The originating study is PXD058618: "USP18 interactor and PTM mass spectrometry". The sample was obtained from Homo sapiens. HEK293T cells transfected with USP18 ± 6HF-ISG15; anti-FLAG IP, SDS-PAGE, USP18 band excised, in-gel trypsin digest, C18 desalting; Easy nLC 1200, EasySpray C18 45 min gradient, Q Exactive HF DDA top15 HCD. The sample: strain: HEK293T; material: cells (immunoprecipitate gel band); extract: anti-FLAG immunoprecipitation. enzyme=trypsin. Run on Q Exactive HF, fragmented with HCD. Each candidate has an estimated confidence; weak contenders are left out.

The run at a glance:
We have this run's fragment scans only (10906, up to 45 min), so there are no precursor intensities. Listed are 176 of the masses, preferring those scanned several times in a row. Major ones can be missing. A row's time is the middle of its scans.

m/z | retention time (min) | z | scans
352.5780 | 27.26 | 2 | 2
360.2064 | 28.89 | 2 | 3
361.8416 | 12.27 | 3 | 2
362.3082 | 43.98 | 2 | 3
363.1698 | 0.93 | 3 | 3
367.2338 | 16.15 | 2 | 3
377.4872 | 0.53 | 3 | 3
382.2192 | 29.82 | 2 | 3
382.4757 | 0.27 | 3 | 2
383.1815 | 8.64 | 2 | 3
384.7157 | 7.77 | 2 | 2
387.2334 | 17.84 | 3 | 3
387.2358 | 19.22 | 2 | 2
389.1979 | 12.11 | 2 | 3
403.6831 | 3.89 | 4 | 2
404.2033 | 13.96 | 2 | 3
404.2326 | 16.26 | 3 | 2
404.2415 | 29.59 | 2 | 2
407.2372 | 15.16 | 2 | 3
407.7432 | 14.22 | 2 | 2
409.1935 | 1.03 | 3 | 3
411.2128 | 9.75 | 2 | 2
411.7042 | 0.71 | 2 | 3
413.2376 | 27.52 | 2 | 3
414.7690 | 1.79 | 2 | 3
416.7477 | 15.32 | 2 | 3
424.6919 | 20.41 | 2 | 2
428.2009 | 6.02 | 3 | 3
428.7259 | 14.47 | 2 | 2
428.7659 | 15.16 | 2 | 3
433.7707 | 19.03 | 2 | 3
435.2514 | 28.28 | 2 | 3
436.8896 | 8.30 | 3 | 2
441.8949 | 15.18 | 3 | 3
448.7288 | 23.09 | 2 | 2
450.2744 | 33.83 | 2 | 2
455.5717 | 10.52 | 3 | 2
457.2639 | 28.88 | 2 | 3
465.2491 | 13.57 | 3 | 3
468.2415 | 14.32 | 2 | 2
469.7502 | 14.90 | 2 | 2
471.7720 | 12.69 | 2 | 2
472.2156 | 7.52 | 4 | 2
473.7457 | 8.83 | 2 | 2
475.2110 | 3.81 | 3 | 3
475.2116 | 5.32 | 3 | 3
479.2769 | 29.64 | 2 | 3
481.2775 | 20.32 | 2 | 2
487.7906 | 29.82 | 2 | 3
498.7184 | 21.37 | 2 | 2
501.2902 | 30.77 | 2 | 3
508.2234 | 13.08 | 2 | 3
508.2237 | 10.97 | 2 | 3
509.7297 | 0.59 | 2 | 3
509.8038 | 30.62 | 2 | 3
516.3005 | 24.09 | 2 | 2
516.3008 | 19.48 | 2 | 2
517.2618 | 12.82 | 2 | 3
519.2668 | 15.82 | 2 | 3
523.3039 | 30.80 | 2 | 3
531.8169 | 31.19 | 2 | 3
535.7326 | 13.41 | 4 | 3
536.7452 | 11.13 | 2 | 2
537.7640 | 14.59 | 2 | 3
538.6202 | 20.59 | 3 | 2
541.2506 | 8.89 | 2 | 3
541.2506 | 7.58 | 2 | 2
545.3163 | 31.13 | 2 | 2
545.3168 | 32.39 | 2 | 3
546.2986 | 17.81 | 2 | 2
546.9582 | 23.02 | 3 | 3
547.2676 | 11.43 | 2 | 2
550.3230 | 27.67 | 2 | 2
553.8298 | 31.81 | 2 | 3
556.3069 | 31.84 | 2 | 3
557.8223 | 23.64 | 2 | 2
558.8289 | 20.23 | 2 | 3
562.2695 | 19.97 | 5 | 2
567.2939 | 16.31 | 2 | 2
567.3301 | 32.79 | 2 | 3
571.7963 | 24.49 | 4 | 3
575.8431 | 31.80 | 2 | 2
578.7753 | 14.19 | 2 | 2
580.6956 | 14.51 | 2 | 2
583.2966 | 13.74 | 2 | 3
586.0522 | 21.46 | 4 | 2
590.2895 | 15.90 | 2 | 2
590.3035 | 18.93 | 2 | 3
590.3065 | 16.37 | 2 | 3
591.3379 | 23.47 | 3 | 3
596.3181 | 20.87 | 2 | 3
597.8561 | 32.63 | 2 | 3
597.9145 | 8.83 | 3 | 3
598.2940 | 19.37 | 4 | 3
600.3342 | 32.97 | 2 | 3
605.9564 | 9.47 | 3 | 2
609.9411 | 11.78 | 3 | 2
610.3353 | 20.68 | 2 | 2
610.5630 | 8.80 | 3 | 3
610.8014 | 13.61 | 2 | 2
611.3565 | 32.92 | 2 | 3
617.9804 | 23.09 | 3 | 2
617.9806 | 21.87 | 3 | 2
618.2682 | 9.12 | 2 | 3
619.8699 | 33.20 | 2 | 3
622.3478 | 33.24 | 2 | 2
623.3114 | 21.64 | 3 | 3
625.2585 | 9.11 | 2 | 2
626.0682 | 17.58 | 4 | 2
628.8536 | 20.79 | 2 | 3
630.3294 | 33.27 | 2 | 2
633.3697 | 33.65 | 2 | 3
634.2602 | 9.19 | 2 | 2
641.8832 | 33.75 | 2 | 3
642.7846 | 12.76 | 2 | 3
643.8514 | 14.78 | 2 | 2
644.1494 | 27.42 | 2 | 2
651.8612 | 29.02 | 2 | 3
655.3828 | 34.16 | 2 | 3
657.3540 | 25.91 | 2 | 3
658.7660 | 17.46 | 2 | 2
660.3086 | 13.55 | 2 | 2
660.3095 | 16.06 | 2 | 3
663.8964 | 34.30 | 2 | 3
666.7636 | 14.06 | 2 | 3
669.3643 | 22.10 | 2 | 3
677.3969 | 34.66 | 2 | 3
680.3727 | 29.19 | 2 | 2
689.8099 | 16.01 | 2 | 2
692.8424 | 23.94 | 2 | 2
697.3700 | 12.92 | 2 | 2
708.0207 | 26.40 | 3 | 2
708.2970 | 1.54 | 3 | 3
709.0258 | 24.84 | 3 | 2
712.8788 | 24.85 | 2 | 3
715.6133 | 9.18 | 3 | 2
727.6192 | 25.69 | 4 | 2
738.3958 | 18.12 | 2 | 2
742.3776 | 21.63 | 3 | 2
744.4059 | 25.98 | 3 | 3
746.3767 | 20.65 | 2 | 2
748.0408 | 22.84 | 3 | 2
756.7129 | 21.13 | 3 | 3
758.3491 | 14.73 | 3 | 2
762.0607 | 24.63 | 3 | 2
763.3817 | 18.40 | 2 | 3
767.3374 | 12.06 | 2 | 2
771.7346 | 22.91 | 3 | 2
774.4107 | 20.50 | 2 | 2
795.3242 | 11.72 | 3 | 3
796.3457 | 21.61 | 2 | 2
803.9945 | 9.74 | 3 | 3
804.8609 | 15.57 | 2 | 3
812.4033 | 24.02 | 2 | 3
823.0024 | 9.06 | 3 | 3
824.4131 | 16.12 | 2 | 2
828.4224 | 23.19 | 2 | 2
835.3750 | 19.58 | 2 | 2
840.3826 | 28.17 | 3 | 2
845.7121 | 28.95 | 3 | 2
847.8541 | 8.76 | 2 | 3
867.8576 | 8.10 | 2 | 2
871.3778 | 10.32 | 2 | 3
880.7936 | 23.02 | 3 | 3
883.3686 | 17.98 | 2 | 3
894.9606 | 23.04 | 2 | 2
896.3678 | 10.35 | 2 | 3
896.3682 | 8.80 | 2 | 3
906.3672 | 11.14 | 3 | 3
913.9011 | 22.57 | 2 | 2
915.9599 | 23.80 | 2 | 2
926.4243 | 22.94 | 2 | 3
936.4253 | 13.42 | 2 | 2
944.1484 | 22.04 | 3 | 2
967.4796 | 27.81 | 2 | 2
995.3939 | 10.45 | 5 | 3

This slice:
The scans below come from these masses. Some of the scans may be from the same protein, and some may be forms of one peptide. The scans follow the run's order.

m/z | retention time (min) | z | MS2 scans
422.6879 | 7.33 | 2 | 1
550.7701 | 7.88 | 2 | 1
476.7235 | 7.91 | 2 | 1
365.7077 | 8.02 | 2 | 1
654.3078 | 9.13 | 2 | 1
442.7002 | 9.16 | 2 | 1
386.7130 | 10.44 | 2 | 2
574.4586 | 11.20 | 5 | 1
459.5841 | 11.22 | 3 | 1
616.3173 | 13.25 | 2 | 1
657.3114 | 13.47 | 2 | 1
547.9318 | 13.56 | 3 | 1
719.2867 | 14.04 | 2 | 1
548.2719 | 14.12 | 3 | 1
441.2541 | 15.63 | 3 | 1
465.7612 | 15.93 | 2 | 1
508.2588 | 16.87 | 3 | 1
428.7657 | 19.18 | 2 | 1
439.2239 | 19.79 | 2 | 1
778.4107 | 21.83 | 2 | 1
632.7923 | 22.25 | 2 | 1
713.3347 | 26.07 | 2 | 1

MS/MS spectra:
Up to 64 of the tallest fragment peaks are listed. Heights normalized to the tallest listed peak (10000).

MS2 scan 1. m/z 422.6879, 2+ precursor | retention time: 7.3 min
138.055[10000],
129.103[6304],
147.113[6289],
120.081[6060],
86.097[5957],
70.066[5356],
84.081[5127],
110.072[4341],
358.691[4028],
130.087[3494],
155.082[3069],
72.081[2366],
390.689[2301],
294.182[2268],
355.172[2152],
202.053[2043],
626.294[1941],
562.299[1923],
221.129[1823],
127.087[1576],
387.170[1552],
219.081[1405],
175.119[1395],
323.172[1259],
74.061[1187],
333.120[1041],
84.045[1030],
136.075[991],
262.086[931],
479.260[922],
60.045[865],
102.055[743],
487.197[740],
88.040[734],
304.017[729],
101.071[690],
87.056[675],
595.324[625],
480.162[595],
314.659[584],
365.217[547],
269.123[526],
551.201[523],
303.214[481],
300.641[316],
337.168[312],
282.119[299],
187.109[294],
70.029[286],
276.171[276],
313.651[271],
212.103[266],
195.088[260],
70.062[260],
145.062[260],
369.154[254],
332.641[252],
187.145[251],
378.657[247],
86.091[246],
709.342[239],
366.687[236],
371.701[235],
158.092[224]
Proposed peptides:
- AM[Oxidation]M[Oxidation]NAFK | confident
Ion assignments:
129.103  y1-H2O
147.113  y1
120.081  F immonium
84.081  K-NH3 immonium
130.087  y1-NH3
155.082  b2-CH4SO
390.689  prec-CH4SO^2
294.182  y2
355.172  y6-CH4SO^2
626.294  y5
562.299  y5-CH4SO
387.170  y6^2
219.081  b2
333.120  M[Oxidation]NA internal
479.260  y4
487.197  b5-CH4SO
87.056  N immonium
480.162  b4
365.217  y3
551.201  b5
276.171  y2-H2O
313.651  y5^2
378.657  y6-NH3^2

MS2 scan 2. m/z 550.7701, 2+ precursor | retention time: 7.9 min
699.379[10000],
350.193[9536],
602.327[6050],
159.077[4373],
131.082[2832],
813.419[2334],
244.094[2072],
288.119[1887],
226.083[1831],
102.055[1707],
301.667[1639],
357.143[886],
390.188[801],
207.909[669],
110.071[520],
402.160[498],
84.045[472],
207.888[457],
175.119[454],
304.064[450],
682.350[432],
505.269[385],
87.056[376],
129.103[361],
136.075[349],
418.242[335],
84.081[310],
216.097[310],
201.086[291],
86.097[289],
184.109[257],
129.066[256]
Proposed peptides:
- SAENPPSGSVR | confident
Ion assignments:
699.379  y7
350.193  y7^2
602.327  y6
159.077  b2
131.082  a2
813.419  y8
244.094  EN internal
288.119  b3
226.083  EN-H2O internal
102.055  E immonium
301.667  y6^2
402.160  b4
84.045  E-H2O immonium
175.119  y1
682.350  y7-NH3
505.269  y5
87.056  N immonium
418.242  y4
216.097  EN-CO internal
201.086  AE internal

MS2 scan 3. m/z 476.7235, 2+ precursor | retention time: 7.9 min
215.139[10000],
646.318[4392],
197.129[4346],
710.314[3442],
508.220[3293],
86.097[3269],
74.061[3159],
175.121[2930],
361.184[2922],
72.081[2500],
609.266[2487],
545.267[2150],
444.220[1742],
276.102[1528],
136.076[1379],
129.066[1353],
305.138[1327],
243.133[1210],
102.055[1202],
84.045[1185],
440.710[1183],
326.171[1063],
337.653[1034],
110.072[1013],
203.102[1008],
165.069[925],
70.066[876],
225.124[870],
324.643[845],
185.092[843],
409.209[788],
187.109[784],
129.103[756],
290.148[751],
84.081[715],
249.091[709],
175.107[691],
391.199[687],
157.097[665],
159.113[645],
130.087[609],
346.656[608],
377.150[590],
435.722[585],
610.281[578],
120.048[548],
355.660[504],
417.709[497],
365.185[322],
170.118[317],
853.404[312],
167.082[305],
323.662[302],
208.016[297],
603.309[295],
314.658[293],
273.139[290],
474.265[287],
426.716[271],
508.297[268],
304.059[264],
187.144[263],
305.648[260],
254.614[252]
Proposed peptides:
- EITTM[Oxidation]ADR | confident
Ion assignments:
215.139  a2
646.318  y6-CH4SO
710.314  y6
508.220  y4
86.097  L/I immonium
74.061  T immonium
175.121  y1
361.184  y3
609.266  y5
545.267  y5-CH4SO
444.220  y4-CH4SO
305.138  y5^2
243.133  b2
102.055  a1
84.045  E-H2O immonium
326.171  b3-H2O
203.102  TT internal
225.124  b2-H2O
185.092  TT-H2O internal
290.148  y2
249.091  TM[Oxidation] internal
175.107  TT-CO internal
346.656  y6-H2O^2
355.660  y6^2
323.662  y6-CH4SO^2
273.139  y5-CH4SO^2
254.614  y4^2

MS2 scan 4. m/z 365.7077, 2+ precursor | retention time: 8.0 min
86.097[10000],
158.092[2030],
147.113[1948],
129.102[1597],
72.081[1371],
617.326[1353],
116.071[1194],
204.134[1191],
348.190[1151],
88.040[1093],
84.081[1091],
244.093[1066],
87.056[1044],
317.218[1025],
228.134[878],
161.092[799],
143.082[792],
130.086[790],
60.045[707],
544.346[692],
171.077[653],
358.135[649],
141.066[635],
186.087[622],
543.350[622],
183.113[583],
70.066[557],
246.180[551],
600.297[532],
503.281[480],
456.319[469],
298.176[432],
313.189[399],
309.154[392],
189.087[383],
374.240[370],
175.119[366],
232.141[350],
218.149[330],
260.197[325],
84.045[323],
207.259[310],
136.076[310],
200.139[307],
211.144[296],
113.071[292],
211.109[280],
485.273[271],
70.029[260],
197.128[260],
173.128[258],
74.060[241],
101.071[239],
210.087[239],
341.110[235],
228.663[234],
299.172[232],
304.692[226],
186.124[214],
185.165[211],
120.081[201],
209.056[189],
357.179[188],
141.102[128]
Proposed peptides:
- LNGEVAK | probable
- DQLGGLK | unlikely
Ion assignments (first sequence):
86.097  L/I immonium
147.113  y1
129.102  y1-H2O
72.081  V immonium
617.326  y6
84.081  K-NH3 immonium
87.056  N immonium
317.218  y3
228.134  b2
130.086  y1-NH3
600.297  y6-NH3
503.281  y5
218.149  y2
84.045  E-H2O immonium
200.139  a2
211.109  b2-NH3
485.273  y5-H2O
357.179  GEVA internal

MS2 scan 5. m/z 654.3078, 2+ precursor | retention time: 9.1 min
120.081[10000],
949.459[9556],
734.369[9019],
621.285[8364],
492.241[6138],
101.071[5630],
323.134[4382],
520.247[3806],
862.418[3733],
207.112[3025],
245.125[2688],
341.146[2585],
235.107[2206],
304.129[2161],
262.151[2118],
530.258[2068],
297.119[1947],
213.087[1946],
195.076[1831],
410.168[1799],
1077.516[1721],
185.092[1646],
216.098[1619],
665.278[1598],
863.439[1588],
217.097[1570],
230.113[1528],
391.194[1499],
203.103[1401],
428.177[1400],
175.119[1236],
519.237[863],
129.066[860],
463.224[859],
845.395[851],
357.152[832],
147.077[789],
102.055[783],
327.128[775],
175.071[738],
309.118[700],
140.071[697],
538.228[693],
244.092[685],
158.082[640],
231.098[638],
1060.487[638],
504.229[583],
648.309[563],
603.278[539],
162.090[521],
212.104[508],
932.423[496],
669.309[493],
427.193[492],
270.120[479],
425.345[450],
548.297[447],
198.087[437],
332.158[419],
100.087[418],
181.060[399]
Proposed peptides:
- ETQSQLETERS | confident
Ion assignments:
949.459  y8
734.369  y6
621.285  y5
492.241  y4
101.071  Q immonium
245.125  y2-NH3
341.146  b3-H2O
262.151  y2
530.258  y9-H2O^2
213.087  b2-H2O
1077.516  y9
216.098  QS internal
230.113  TQ internal
391.194  y3
203.103  a2
428.177  b4-H2O
845.395  y7-NH3
102.055  a1
231.098  b2
1060.487  y9-NH3
603.278  y5-H2O
212.104  TQ-H2O internal
198.087  QS-H2O internal

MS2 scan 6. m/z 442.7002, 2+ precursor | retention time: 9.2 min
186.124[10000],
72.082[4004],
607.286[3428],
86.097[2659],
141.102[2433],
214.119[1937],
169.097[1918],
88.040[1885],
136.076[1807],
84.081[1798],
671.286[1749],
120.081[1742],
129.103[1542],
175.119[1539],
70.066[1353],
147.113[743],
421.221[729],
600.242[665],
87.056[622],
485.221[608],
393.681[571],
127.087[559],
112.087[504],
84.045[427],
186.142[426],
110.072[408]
Proposed peptides:
- NVADYM[Oxidation]R | confident
Ion assignments:
186.124  a2
72.082  V immonium
607.286  y5-CH4SO
214.119  b2
88.040  D immonium
136.076  Y immonium
671.286  y5
175.119  y1
421.221  y3-CH4SO
600.242  y4
87.056  a1
485.221  y3
112.087  R-NH3 immonium

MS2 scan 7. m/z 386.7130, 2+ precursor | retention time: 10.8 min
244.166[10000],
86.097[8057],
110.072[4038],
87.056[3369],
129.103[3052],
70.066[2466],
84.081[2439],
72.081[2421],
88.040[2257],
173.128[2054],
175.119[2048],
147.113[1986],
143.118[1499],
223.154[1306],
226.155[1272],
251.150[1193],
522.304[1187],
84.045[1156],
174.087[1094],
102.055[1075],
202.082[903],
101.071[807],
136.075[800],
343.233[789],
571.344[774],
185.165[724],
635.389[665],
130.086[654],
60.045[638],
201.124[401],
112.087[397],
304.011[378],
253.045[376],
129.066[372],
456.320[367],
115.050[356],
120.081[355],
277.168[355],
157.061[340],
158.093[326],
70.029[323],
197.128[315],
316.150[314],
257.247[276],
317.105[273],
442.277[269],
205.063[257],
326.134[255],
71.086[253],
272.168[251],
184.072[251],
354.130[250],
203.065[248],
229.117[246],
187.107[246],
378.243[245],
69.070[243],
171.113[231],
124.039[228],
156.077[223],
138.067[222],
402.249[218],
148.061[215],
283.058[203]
Proposed peptides:
- NSDLVPK | confident
Ion assignments:
244.166  y2
86.097  L/I immonium
87.056  a1
129.103  y1-H2O
70.066  P immonium
84.081  K-NH3 immonium
72.081  V immonium
88.040  D immonium
147.113  y1
226.155  y2-H2O
174.087  a2
202.082  b2
343.233  y3
571.344  y5
130.086  y1-NH3
60.045  S immonium
201.124  DL-CO internal
456.320  y4
277.168  y5-H2O^2
197.128  VP internal
316.150  SDL internal
317.105  b3
184.072  b2-H2O
203.065  SD internal
229.117  DL internal

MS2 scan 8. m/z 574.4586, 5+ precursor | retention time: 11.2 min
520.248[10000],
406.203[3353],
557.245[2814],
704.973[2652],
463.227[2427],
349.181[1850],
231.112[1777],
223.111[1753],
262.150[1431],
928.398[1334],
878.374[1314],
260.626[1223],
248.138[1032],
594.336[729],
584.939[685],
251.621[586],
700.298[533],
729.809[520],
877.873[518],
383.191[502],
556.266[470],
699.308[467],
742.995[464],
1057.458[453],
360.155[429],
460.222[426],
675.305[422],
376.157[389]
Proposed peptides: unidentified

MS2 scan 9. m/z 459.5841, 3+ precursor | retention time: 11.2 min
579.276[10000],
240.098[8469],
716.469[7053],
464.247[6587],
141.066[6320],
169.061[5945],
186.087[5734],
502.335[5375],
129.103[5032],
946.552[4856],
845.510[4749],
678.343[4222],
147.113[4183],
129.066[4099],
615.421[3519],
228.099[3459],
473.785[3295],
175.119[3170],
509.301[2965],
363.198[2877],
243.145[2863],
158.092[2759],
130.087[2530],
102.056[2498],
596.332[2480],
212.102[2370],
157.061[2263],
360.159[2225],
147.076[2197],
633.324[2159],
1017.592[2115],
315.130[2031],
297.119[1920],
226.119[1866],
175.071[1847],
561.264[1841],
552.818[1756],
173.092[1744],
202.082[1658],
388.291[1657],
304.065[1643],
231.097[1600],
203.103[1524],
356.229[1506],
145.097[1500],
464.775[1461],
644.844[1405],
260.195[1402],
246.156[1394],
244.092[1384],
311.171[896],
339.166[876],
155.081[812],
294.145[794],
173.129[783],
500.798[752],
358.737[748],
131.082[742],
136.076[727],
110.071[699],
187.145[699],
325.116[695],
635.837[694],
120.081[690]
Proposed peptides:
- ANSSATETINKLK | confident
Ion assignments:
716.469  y6
169.061  b2-NH3
186.087  b2
502.335  y4
129.103  y1-H2O
946.552  y8
845.510  y7
147.113  y1
615.421  y5
473.785  y8^2
509.301  y9^2
158.092  a2
130.087  y1-NH3
102.056  E immonium
596.332  y11^2
1017.592  y9
552.818  y10^2
388.291  y3
356.229  INK internal
464.775  y8-H2O^2
644.844  y12-NH3^2
260.195  y2
358.737  y6^2

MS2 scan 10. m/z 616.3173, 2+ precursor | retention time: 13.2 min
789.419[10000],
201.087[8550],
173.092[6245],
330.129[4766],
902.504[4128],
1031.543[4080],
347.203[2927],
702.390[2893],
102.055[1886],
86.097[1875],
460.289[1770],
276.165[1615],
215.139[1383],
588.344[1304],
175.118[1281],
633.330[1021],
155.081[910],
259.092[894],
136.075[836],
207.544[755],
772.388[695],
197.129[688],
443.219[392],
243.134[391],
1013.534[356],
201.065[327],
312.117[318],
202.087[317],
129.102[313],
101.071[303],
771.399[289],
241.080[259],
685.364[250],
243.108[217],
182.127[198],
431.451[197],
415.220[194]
Proposed peptides:
- AEELSNQLATR | confident
Ion assignments:
789.419  y7
201.087  b2
173.092  a2
330.129  b3
902.504  y8
1031.543  y9
347.203  y3
702.390  y6
102.055  E immonium
86.097  L/I immonium
460.289  y4
276.165  y2
215.139  EL-CO internal
588.344  y5
175.118  y1
259.092  EE internal
772.388  y7-NH3
443.219  b4
243.134  EL internal
1013.534  y9-H2O
312.117  b3-H2O
101.071  Q immonium
771.399  y7-H2O
241.080  EE-H2O internal
685.364  y6-NH3
243.108  NQ internal
415.220  a4

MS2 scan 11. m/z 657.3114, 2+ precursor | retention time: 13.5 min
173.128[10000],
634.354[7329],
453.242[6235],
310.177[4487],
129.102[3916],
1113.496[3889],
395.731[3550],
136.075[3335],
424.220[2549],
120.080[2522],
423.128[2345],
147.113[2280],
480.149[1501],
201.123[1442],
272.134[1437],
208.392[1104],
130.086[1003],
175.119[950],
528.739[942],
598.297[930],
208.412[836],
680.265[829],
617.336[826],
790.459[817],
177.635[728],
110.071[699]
Proposed peptides:
- SLGC[Trioxidation]DRPINYK | probable
Ion assignments:
173.128  a2
634.354  y5
453.242  y7^2
310.177  y2
129.102  y1-H2O
1113.496  y9
395.731  y6^2
136.075  Y immonium
424.220  y3
423.128  C[Trioxidation]DR internal
147.113  y1
480.149  GC[Trioxidation]DR internal
201.123  b2
272.134  DR internal
130.086  y1-NH3
528.739  y8^2
680.265  b6
790.459  y6

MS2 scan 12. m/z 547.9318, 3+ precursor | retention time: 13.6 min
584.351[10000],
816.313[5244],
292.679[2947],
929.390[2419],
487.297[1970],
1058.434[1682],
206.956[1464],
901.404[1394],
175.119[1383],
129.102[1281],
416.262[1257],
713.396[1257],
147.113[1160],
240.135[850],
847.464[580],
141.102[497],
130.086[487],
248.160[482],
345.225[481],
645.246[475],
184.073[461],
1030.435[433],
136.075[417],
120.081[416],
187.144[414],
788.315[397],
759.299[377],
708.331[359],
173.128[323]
Proposed peptides:
- DREEDGGGLEPAAVAR | confident
Ion assignments:
584.351  y6
816.313  b8
292.679  y6^2
929.390  b9
487.297  y5
1058.434  b10
901.404  a9
175.119  y1
416.262  y4
713.396  y7
240.135  PAA internal
345.225  y3
645.246  b5
788.315  a8
759.299  b7

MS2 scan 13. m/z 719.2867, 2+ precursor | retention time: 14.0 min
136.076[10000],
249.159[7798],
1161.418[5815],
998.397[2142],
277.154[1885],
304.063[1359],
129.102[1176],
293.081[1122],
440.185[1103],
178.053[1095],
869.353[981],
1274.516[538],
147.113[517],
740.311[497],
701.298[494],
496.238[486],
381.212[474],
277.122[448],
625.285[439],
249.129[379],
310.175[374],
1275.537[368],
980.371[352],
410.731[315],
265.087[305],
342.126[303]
Proposed peptides:
- YLM[Dioxidation]EEDEDAYK | probable
Ion assignments:
136.076  Y immonium
249.159  a2
1161.418  y9
998.397  y8
277.154  b2
129.102  y1-H2O
293.081  M[Dioxidation]E internal
440.185  b3
869.353  y7
1274.516  y10
147.113  y1
740.311  y6
496.238  y4
381.212  y3
277.122  LM[Dioxidation] internal
625.285  y5
249.129  LM[Dioxidation]-CO internal
310.175  y2
980.371  y8-H2O
265.087  M[Dioxidation]E-CO internal

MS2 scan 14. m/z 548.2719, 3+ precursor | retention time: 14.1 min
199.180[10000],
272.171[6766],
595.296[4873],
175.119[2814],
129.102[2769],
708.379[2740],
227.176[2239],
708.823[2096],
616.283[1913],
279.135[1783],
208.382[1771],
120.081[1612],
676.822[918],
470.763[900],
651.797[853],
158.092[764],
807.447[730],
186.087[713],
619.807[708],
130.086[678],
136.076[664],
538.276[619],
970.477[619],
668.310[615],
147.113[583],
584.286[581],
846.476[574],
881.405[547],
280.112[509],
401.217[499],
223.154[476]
Proposed peptides:
- LINANM[Oxidation]M[Dioxidation]VLGHEPR | probable
Ion assignments:
199.180  a2
272.171  y2
595.296  y5
175.119  y1
708.379  y6
227.176  b2
708.823  y12^2
616.283  y10^2
676.822  y12-CH4SO^2
651.797  y11^2
158.092  y1-NH3
807.447  y7
186.087  NA internal
538.276  y4
970.477  y8
584.286  y10-CH4SO^2
401.217  y3

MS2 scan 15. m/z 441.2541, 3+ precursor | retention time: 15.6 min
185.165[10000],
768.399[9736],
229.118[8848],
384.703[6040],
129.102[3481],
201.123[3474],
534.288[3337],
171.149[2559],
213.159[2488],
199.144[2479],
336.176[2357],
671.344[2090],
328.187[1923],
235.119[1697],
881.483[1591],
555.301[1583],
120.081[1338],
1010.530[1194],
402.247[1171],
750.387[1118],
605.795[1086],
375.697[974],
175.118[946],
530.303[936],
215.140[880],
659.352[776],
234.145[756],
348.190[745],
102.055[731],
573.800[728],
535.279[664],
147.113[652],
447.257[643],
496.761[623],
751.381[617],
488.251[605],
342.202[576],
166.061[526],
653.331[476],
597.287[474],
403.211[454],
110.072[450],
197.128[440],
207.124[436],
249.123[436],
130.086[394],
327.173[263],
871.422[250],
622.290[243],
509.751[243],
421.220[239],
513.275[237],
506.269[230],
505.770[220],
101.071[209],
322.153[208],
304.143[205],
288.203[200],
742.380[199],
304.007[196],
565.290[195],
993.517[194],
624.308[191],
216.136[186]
Proposed peptides:
- IVVELPHSVNSK | confident
Ion assignments:
185.165  a2
768.399  y7
229.118  VE internal
384.703  y7^2
129.102  y1-H2O
201.123  VE-CO internal
534.288  y5
171.149  VV-CO internal
213.159  b2
199.144  VV internal
336.176  y6^2
671.344  y6
328.187  VVE internal
235.119  PH internal
881.483  y8
555.301  y10^2
1010.530  y9
750.387  y7-H2O
375.697  y7-H2O^2
234.145  y2
348.190  y3
102.055  E immonium
147.113  y1
447.257  y4
496.761  y9-H2O^2
751.381  y7-NH3
342.202  VEL internal
653.331  y6-H2O
110.072  H immonium
207.124  PH-CO internal
130.086  y1-NH3
327.173  y6-H2O^2
622.290  PHSVNS internal
421.220  PHSV internal
506.269  y9^2 13C
505.770  y9^2
322.153  PHS internal
304.143  PHS-H2O internal
216.136  y2-H2O

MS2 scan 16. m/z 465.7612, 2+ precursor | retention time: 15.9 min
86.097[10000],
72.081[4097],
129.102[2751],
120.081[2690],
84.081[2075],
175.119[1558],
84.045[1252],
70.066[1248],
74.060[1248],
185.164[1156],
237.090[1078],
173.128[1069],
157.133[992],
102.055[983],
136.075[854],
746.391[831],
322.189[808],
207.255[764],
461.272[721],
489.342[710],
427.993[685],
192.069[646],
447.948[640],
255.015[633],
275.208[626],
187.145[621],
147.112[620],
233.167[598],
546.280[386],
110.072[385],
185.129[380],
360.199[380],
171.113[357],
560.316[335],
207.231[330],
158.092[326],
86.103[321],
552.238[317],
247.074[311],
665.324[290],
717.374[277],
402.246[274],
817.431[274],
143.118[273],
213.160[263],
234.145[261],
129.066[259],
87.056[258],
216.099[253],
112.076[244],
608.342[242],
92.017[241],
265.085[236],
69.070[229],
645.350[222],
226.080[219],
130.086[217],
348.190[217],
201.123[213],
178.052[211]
Proposed peptides:
- LATVNWAR | likely
Ion assignments:
86.097  L/I immonium
72.081  V immonium
175.119  y1
74.060  T immonium
157.133  a2
746.391  y6
546.280  y4
185.129  b2
158.092  y1-NH3
817.431  y7
87.056  N immonium
645.350  y5

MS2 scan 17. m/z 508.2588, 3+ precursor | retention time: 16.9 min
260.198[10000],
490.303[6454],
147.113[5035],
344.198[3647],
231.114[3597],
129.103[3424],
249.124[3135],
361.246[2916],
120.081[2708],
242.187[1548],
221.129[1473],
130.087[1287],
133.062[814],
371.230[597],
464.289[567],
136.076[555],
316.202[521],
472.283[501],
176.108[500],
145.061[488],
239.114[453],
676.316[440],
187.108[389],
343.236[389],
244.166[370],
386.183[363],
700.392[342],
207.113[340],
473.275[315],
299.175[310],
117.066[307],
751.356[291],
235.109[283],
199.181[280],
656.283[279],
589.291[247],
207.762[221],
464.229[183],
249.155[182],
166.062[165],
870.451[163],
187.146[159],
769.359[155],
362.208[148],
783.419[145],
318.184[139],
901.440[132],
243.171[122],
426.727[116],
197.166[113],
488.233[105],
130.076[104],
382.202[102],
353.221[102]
Proposed peptides:
- KTEIIDFSTDEPK | confident
Ion assignments:
147.113  y1
129.103  y1-H2O
120.081  F immonium
130.087  y1-NH3
472.283  b4
676.316  y6
187.108  y3^2
244.166  y2
700.392  b6
589.291  y5
488.233  y4

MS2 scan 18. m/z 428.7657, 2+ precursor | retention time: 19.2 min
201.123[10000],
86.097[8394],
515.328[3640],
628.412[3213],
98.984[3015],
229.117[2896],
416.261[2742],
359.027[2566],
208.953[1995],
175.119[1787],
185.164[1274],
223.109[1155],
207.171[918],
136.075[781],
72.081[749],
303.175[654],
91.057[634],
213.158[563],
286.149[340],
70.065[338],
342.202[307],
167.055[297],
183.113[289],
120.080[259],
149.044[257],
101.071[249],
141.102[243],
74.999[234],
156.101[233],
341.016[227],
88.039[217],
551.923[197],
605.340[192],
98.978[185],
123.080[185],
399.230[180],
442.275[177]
Proposed peptides:
- DIIVLQR | probable
Ion assignments:
201.123  a2
86.097  L/I immonium
515.328  y4
628.412  y5
229.117  b2
416.261  y3
175.119  y1
185.164  IV-CO internal
72.081  V immonium
303.175  y2
213.158  IV internal
286.149  y2-NH3
342.202  b3
101.071  Q immonium
88.039  a1
399.230  y3-NH3

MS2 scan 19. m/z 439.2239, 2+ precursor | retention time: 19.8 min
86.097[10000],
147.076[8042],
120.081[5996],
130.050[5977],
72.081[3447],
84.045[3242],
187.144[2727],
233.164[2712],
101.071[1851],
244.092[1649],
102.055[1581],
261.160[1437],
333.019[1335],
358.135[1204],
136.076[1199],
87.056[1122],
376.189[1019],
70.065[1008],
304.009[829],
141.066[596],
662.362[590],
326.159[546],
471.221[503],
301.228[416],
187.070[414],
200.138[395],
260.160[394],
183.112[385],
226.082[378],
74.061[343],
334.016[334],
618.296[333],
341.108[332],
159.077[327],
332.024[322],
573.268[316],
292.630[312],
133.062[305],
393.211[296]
Proposed peptides:
- FLDQNLQ | probable
Ion assignments:
86.097  L/I immonium
147.076  y1
120.081  F immonium
130.050  y1-NH3
84.045  Q-NH3 immonium
233.164  a2
101.071  Q immonium
244.092  DQ internal
261.160  b2
358.135  DQN internal
87.056  N immonium
376.189  b3
471.221  LDQN internal
260.160  y2
618.296  b5

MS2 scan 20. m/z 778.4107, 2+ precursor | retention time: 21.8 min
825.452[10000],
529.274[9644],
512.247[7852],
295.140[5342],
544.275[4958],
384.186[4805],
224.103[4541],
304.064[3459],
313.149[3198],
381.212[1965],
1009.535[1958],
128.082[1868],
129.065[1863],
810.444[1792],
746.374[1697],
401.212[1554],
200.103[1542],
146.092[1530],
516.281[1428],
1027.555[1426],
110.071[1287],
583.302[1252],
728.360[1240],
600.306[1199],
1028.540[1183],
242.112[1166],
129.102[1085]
Proposed peptides: no confident match

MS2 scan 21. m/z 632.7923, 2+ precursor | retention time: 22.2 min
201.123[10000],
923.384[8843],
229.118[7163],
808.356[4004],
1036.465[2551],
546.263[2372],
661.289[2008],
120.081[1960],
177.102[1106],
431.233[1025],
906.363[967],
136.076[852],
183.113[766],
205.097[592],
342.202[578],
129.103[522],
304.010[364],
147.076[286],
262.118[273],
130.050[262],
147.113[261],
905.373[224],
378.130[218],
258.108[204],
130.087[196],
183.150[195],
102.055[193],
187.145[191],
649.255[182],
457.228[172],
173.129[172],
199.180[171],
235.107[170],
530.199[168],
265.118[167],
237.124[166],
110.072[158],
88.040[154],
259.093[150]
Proposed peptides:
- DLIDFDDRQQ | confident
Ion assignments:
201.123  a2
923.384  y7
229.118  b2
808.356  y6
1036.465  y8
546.263  y4
661.289  y5
120.081  F immonium
431.233  y3
906.363  y7-NH3
342.202  b3
147.076  y1
130.050  y1-NH3
905.373  y7-H2O
378.130  DFD internal
258.108  y2-NH3
457.228  b4
88.040  a1

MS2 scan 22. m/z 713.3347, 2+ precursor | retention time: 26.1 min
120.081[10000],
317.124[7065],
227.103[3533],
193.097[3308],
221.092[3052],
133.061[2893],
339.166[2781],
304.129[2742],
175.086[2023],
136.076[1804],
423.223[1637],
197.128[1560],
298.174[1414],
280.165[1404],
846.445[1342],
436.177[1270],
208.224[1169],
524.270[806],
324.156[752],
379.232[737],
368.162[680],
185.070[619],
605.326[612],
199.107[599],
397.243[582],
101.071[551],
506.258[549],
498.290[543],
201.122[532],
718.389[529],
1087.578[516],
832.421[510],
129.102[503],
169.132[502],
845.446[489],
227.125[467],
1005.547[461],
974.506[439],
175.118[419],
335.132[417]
Proposed peptides: unassigned

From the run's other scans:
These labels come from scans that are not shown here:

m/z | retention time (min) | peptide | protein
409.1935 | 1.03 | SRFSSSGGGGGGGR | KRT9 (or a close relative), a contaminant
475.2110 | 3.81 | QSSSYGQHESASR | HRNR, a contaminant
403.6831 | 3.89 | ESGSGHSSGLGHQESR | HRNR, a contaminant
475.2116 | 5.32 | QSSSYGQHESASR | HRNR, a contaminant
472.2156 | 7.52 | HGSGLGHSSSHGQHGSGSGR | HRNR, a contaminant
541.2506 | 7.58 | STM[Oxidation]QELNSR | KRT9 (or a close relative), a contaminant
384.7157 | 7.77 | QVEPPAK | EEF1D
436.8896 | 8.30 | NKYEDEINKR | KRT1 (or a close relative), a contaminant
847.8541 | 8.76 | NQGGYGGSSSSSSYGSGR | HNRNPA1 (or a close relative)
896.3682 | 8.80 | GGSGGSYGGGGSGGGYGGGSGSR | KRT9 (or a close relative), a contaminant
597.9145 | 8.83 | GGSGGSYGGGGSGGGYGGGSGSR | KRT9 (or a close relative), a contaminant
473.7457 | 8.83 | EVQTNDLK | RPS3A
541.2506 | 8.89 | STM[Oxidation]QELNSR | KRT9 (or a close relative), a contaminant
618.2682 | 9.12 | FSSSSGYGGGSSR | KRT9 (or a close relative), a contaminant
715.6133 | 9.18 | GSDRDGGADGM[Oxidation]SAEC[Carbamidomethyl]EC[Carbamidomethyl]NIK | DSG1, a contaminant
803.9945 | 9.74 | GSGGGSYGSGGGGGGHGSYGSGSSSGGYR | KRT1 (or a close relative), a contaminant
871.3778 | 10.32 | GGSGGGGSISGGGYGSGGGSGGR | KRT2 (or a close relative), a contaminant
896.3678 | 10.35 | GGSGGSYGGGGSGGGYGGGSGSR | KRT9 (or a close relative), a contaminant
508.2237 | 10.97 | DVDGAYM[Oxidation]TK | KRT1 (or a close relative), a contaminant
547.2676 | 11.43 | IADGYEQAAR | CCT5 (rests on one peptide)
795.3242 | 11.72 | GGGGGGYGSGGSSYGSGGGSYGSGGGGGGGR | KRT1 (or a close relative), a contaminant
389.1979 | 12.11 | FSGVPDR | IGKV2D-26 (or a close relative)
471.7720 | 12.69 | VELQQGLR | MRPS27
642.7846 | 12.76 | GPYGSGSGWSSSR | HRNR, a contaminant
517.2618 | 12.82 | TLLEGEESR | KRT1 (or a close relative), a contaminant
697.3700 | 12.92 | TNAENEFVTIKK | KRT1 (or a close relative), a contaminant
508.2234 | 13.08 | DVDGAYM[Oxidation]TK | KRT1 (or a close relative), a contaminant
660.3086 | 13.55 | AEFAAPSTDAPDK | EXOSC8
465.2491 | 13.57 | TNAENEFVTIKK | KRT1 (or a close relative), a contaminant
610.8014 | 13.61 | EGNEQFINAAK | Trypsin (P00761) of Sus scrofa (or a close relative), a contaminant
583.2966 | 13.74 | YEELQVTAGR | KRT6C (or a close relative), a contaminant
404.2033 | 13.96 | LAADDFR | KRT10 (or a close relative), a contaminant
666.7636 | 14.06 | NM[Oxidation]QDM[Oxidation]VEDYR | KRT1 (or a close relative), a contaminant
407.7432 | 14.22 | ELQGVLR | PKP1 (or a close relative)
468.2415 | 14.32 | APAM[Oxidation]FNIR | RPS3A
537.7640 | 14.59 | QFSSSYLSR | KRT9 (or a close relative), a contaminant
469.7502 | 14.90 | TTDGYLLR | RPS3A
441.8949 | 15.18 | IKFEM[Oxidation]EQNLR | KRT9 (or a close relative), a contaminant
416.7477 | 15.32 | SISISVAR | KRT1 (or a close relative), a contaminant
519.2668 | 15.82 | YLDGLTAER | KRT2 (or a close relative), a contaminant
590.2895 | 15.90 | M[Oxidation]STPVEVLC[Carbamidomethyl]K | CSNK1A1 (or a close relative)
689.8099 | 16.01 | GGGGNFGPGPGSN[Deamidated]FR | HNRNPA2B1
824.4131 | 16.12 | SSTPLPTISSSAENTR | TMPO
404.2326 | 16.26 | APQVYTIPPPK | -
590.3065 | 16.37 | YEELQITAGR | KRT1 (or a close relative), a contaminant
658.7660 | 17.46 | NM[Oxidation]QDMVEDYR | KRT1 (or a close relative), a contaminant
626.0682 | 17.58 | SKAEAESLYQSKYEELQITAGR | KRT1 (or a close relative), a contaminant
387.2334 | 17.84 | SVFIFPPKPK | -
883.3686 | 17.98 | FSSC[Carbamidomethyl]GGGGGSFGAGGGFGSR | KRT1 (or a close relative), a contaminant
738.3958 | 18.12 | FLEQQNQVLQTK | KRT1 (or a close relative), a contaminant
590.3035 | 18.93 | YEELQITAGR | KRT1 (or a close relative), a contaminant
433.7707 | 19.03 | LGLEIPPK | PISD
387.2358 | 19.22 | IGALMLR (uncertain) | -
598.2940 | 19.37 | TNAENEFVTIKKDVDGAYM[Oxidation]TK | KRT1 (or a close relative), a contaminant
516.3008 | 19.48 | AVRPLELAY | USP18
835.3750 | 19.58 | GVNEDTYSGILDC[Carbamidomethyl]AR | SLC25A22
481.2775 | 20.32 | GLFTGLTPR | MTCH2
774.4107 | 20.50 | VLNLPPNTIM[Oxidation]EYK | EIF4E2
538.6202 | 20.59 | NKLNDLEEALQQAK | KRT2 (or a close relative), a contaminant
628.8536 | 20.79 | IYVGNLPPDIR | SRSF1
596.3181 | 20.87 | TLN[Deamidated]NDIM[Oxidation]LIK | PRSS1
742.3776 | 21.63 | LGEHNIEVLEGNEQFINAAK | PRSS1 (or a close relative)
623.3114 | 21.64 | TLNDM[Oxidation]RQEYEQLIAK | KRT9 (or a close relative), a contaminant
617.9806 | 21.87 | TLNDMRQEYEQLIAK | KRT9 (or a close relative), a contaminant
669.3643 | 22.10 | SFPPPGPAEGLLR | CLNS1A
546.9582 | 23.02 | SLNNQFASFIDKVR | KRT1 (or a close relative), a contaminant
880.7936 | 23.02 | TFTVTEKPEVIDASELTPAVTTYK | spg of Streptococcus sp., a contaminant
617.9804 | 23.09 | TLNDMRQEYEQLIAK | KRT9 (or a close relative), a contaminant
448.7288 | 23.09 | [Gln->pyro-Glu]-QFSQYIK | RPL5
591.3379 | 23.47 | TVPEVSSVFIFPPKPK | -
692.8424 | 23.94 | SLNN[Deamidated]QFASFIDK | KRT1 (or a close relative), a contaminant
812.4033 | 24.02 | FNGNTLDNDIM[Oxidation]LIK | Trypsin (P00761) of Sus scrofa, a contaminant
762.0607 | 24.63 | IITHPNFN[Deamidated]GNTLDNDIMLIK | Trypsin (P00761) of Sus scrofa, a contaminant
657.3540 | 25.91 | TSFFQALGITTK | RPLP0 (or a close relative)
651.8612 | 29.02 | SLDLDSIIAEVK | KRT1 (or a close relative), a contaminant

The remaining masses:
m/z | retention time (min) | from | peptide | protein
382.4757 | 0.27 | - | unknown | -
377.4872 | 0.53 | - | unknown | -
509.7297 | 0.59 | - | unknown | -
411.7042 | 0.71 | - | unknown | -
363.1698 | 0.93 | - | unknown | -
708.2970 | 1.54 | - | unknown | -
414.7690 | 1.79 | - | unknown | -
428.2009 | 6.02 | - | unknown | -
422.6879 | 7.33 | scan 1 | AM[Oxidation]M[Oxidation]NAFK | GTF2B
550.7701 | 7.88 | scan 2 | SAENPPSGSVR | MORF4L2
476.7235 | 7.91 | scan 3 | EITTM[Oxidation]ADR | GTF2B
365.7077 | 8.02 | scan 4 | LNGEVAK | -
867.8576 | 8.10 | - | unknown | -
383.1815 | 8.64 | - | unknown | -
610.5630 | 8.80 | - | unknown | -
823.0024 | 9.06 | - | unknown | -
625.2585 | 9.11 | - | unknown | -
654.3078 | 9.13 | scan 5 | ETQSQLETERS | DSP
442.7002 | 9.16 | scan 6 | NVADYM[Oxidation]R | RPL5
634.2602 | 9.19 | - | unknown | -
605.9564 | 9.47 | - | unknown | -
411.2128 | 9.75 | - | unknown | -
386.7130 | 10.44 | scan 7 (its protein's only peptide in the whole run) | NSDLVPK | R3HDM4 (rests on one peptide)
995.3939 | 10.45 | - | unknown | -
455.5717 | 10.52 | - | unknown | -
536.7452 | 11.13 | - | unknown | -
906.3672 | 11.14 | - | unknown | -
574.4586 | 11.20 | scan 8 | unknown | -
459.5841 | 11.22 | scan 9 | ANSSATETINKLK | DSP
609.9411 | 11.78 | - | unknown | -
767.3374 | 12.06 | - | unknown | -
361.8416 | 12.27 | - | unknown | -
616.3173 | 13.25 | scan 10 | AEELSNQLATR | FAM204A
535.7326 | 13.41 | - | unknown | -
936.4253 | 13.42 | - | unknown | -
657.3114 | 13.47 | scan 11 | SLGC[Trioxidation]DRPINYK | PTGR3
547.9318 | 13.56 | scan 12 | DREEDGGGLEPAAVAR | RRP36
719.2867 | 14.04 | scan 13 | YLM[Dioxidation]EEDEDAYK | RPL5
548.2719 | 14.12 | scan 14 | LINANM[Oxidation]M[Dioxidation]VLGHEPR | PSMD14
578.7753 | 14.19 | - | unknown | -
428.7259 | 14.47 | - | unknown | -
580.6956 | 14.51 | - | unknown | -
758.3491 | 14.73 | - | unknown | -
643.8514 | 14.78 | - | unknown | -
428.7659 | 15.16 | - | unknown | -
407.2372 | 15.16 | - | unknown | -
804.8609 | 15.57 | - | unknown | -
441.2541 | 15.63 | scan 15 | IVVELPHSVNSK | PTGR3
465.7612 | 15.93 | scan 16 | LATVNWAR (uncertain) | ZFPL1, if the peptide is right
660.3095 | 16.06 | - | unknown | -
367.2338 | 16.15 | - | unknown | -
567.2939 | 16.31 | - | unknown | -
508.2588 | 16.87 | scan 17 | KTEIIDFSTDEPK | FAM204A
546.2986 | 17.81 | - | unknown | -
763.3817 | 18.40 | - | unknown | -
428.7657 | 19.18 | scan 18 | DIIVLQR | NOSIP
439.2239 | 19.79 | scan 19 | FLDQNLQ | DSP
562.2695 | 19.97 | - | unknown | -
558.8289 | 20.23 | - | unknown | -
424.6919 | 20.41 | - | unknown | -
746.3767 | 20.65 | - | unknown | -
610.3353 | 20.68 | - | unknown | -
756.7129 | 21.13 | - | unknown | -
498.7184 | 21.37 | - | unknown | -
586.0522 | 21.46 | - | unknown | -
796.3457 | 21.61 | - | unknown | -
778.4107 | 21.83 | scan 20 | unknown | -
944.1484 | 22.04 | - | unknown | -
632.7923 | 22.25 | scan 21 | DLIDFDDRQQ | DSP
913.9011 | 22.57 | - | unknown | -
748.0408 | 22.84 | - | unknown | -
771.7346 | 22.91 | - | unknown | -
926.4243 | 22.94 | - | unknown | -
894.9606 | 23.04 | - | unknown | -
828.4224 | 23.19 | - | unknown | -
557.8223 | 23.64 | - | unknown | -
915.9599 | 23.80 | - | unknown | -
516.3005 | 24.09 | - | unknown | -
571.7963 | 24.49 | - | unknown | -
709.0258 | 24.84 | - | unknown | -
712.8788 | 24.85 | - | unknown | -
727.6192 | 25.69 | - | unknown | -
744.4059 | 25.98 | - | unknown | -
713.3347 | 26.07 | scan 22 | unknown | -
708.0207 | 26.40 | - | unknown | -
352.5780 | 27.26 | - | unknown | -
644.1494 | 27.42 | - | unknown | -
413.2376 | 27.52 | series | likely a PEG-type polymer or detergent, in a series with steps of C2H4O | -
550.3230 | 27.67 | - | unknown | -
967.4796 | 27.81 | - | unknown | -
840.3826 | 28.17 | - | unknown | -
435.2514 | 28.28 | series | likely a PEG-type polymer or detergent, in a series with steps of C2H4O | -
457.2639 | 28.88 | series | likely a PEG-type polymer or detergent, in a series with steps of C2H4O | -
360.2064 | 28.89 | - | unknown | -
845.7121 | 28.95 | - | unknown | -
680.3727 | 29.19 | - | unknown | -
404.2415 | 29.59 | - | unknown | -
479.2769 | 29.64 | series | likely a PEG-type polymer or detergent, in a series with steps of C2H4O | -
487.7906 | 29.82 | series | likely a PEG-type polymer or detergent, in a series with steps of C2H4O | -
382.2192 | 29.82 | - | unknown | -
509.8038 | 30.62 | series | likely a PEG-type polymer or detergent, in a series with steps of C2H4O | -
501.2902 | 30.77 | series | likely a PEG-type polymer or detergent, in a series with steps of C2H4O | -
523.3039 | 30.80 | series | likely a PEG-type polymer or detergent, in a series with steps of C2H4O | -
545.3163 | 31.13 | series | likely a PEG-type polymer or detergent, in a series with steps of C2H4O | -
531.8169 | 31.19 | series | likely a PEG-type polymer or detergent, in a series with steps of C2H4O | -
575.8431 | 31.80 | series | likely a PEG-type polymer or detergent, in a series with steps of C2H4O | -
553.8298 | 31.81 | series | likely a PEG-type polymer or detergent, in a series with steps of C2H4O | -
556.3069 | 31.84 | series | likely a PEG-type polymer or detergent, in a series with steps of C2H4O | -
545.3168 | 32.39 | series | likely a PEG-type polymer or detergent, in a series with steps of C2H4O | -
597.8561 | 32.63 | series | likely a PEG-type polymer or detergent, in a series with steps of C2H4O | -
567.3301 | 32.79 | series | likely a PEG-type polymer or detergent, in a series with steps of C2H4O | -
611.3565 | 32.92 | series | likely a PEG-type polymer or detergent, in a series with steps of C2H4O | -
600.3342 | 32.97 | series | likely a PEG-type polymer or detergent, in a series with steps of C2H4O | -
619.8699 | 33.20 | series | likely a PEG-type polymer or detergent, in a series with steps of C2H4O | -
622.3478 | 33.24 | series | likely a PEG-type polymer or detergent, in a series with steps of C2H4O | -
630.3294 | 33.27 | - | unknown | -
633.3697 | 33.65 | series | likely a PEG-type polymer or detergent, in a series with steps of C2H4O | -
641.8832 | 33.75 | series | likely a PEG-type polymer or detergent, in a series with steps of C2H4O | -
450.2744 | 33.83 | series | likely a PEG-type polymer or detergent, in a series with steps of C2H4O | -
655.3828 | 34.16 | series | likely a PEG-type polymer or detergent, in a series with steps of C2H4O | -
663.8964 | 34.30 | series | likely a PEG-type polymer or detergent, in a series with steps of C2H4O | -
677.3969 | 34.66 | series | likely a PEG-type polymer or detergent, in a series with steps of C2H4O | -
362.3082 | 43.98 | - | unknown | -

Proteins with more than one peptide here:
- Scans 1 and 3: 2 peptides of Transcription initiation factor IIB (GTF2B, Q00403). These scans cover residues 113-127 of its 316 residues.
- Scans 5, 9, 19 and 21: 4 peptides of Desmoplakin (DSP, P15924). These scans cover residues 1057-1063, 1517-1529, 1923-1933 and 2076-2085 of its 2871 residues.
- Scans 6 and 13: 2 peptides of Large ribosomal subunit protein uL18 (RPL5, P46777). These scans cover residues 203-220 of its 297 residues.
- Scans 10 and 17: 2 peptides of Protein FAM204A (FAM204A, Q9H8W3). These scans cover residues 43-55 and 170-180 of its 233 residues.
- Scans 11 and 15: 2 peptides of Prostaglandin reductase 3 (PTGR3, Q8N4Q0). These scans cover residues 215-225 and 365-376 of its 377 residues.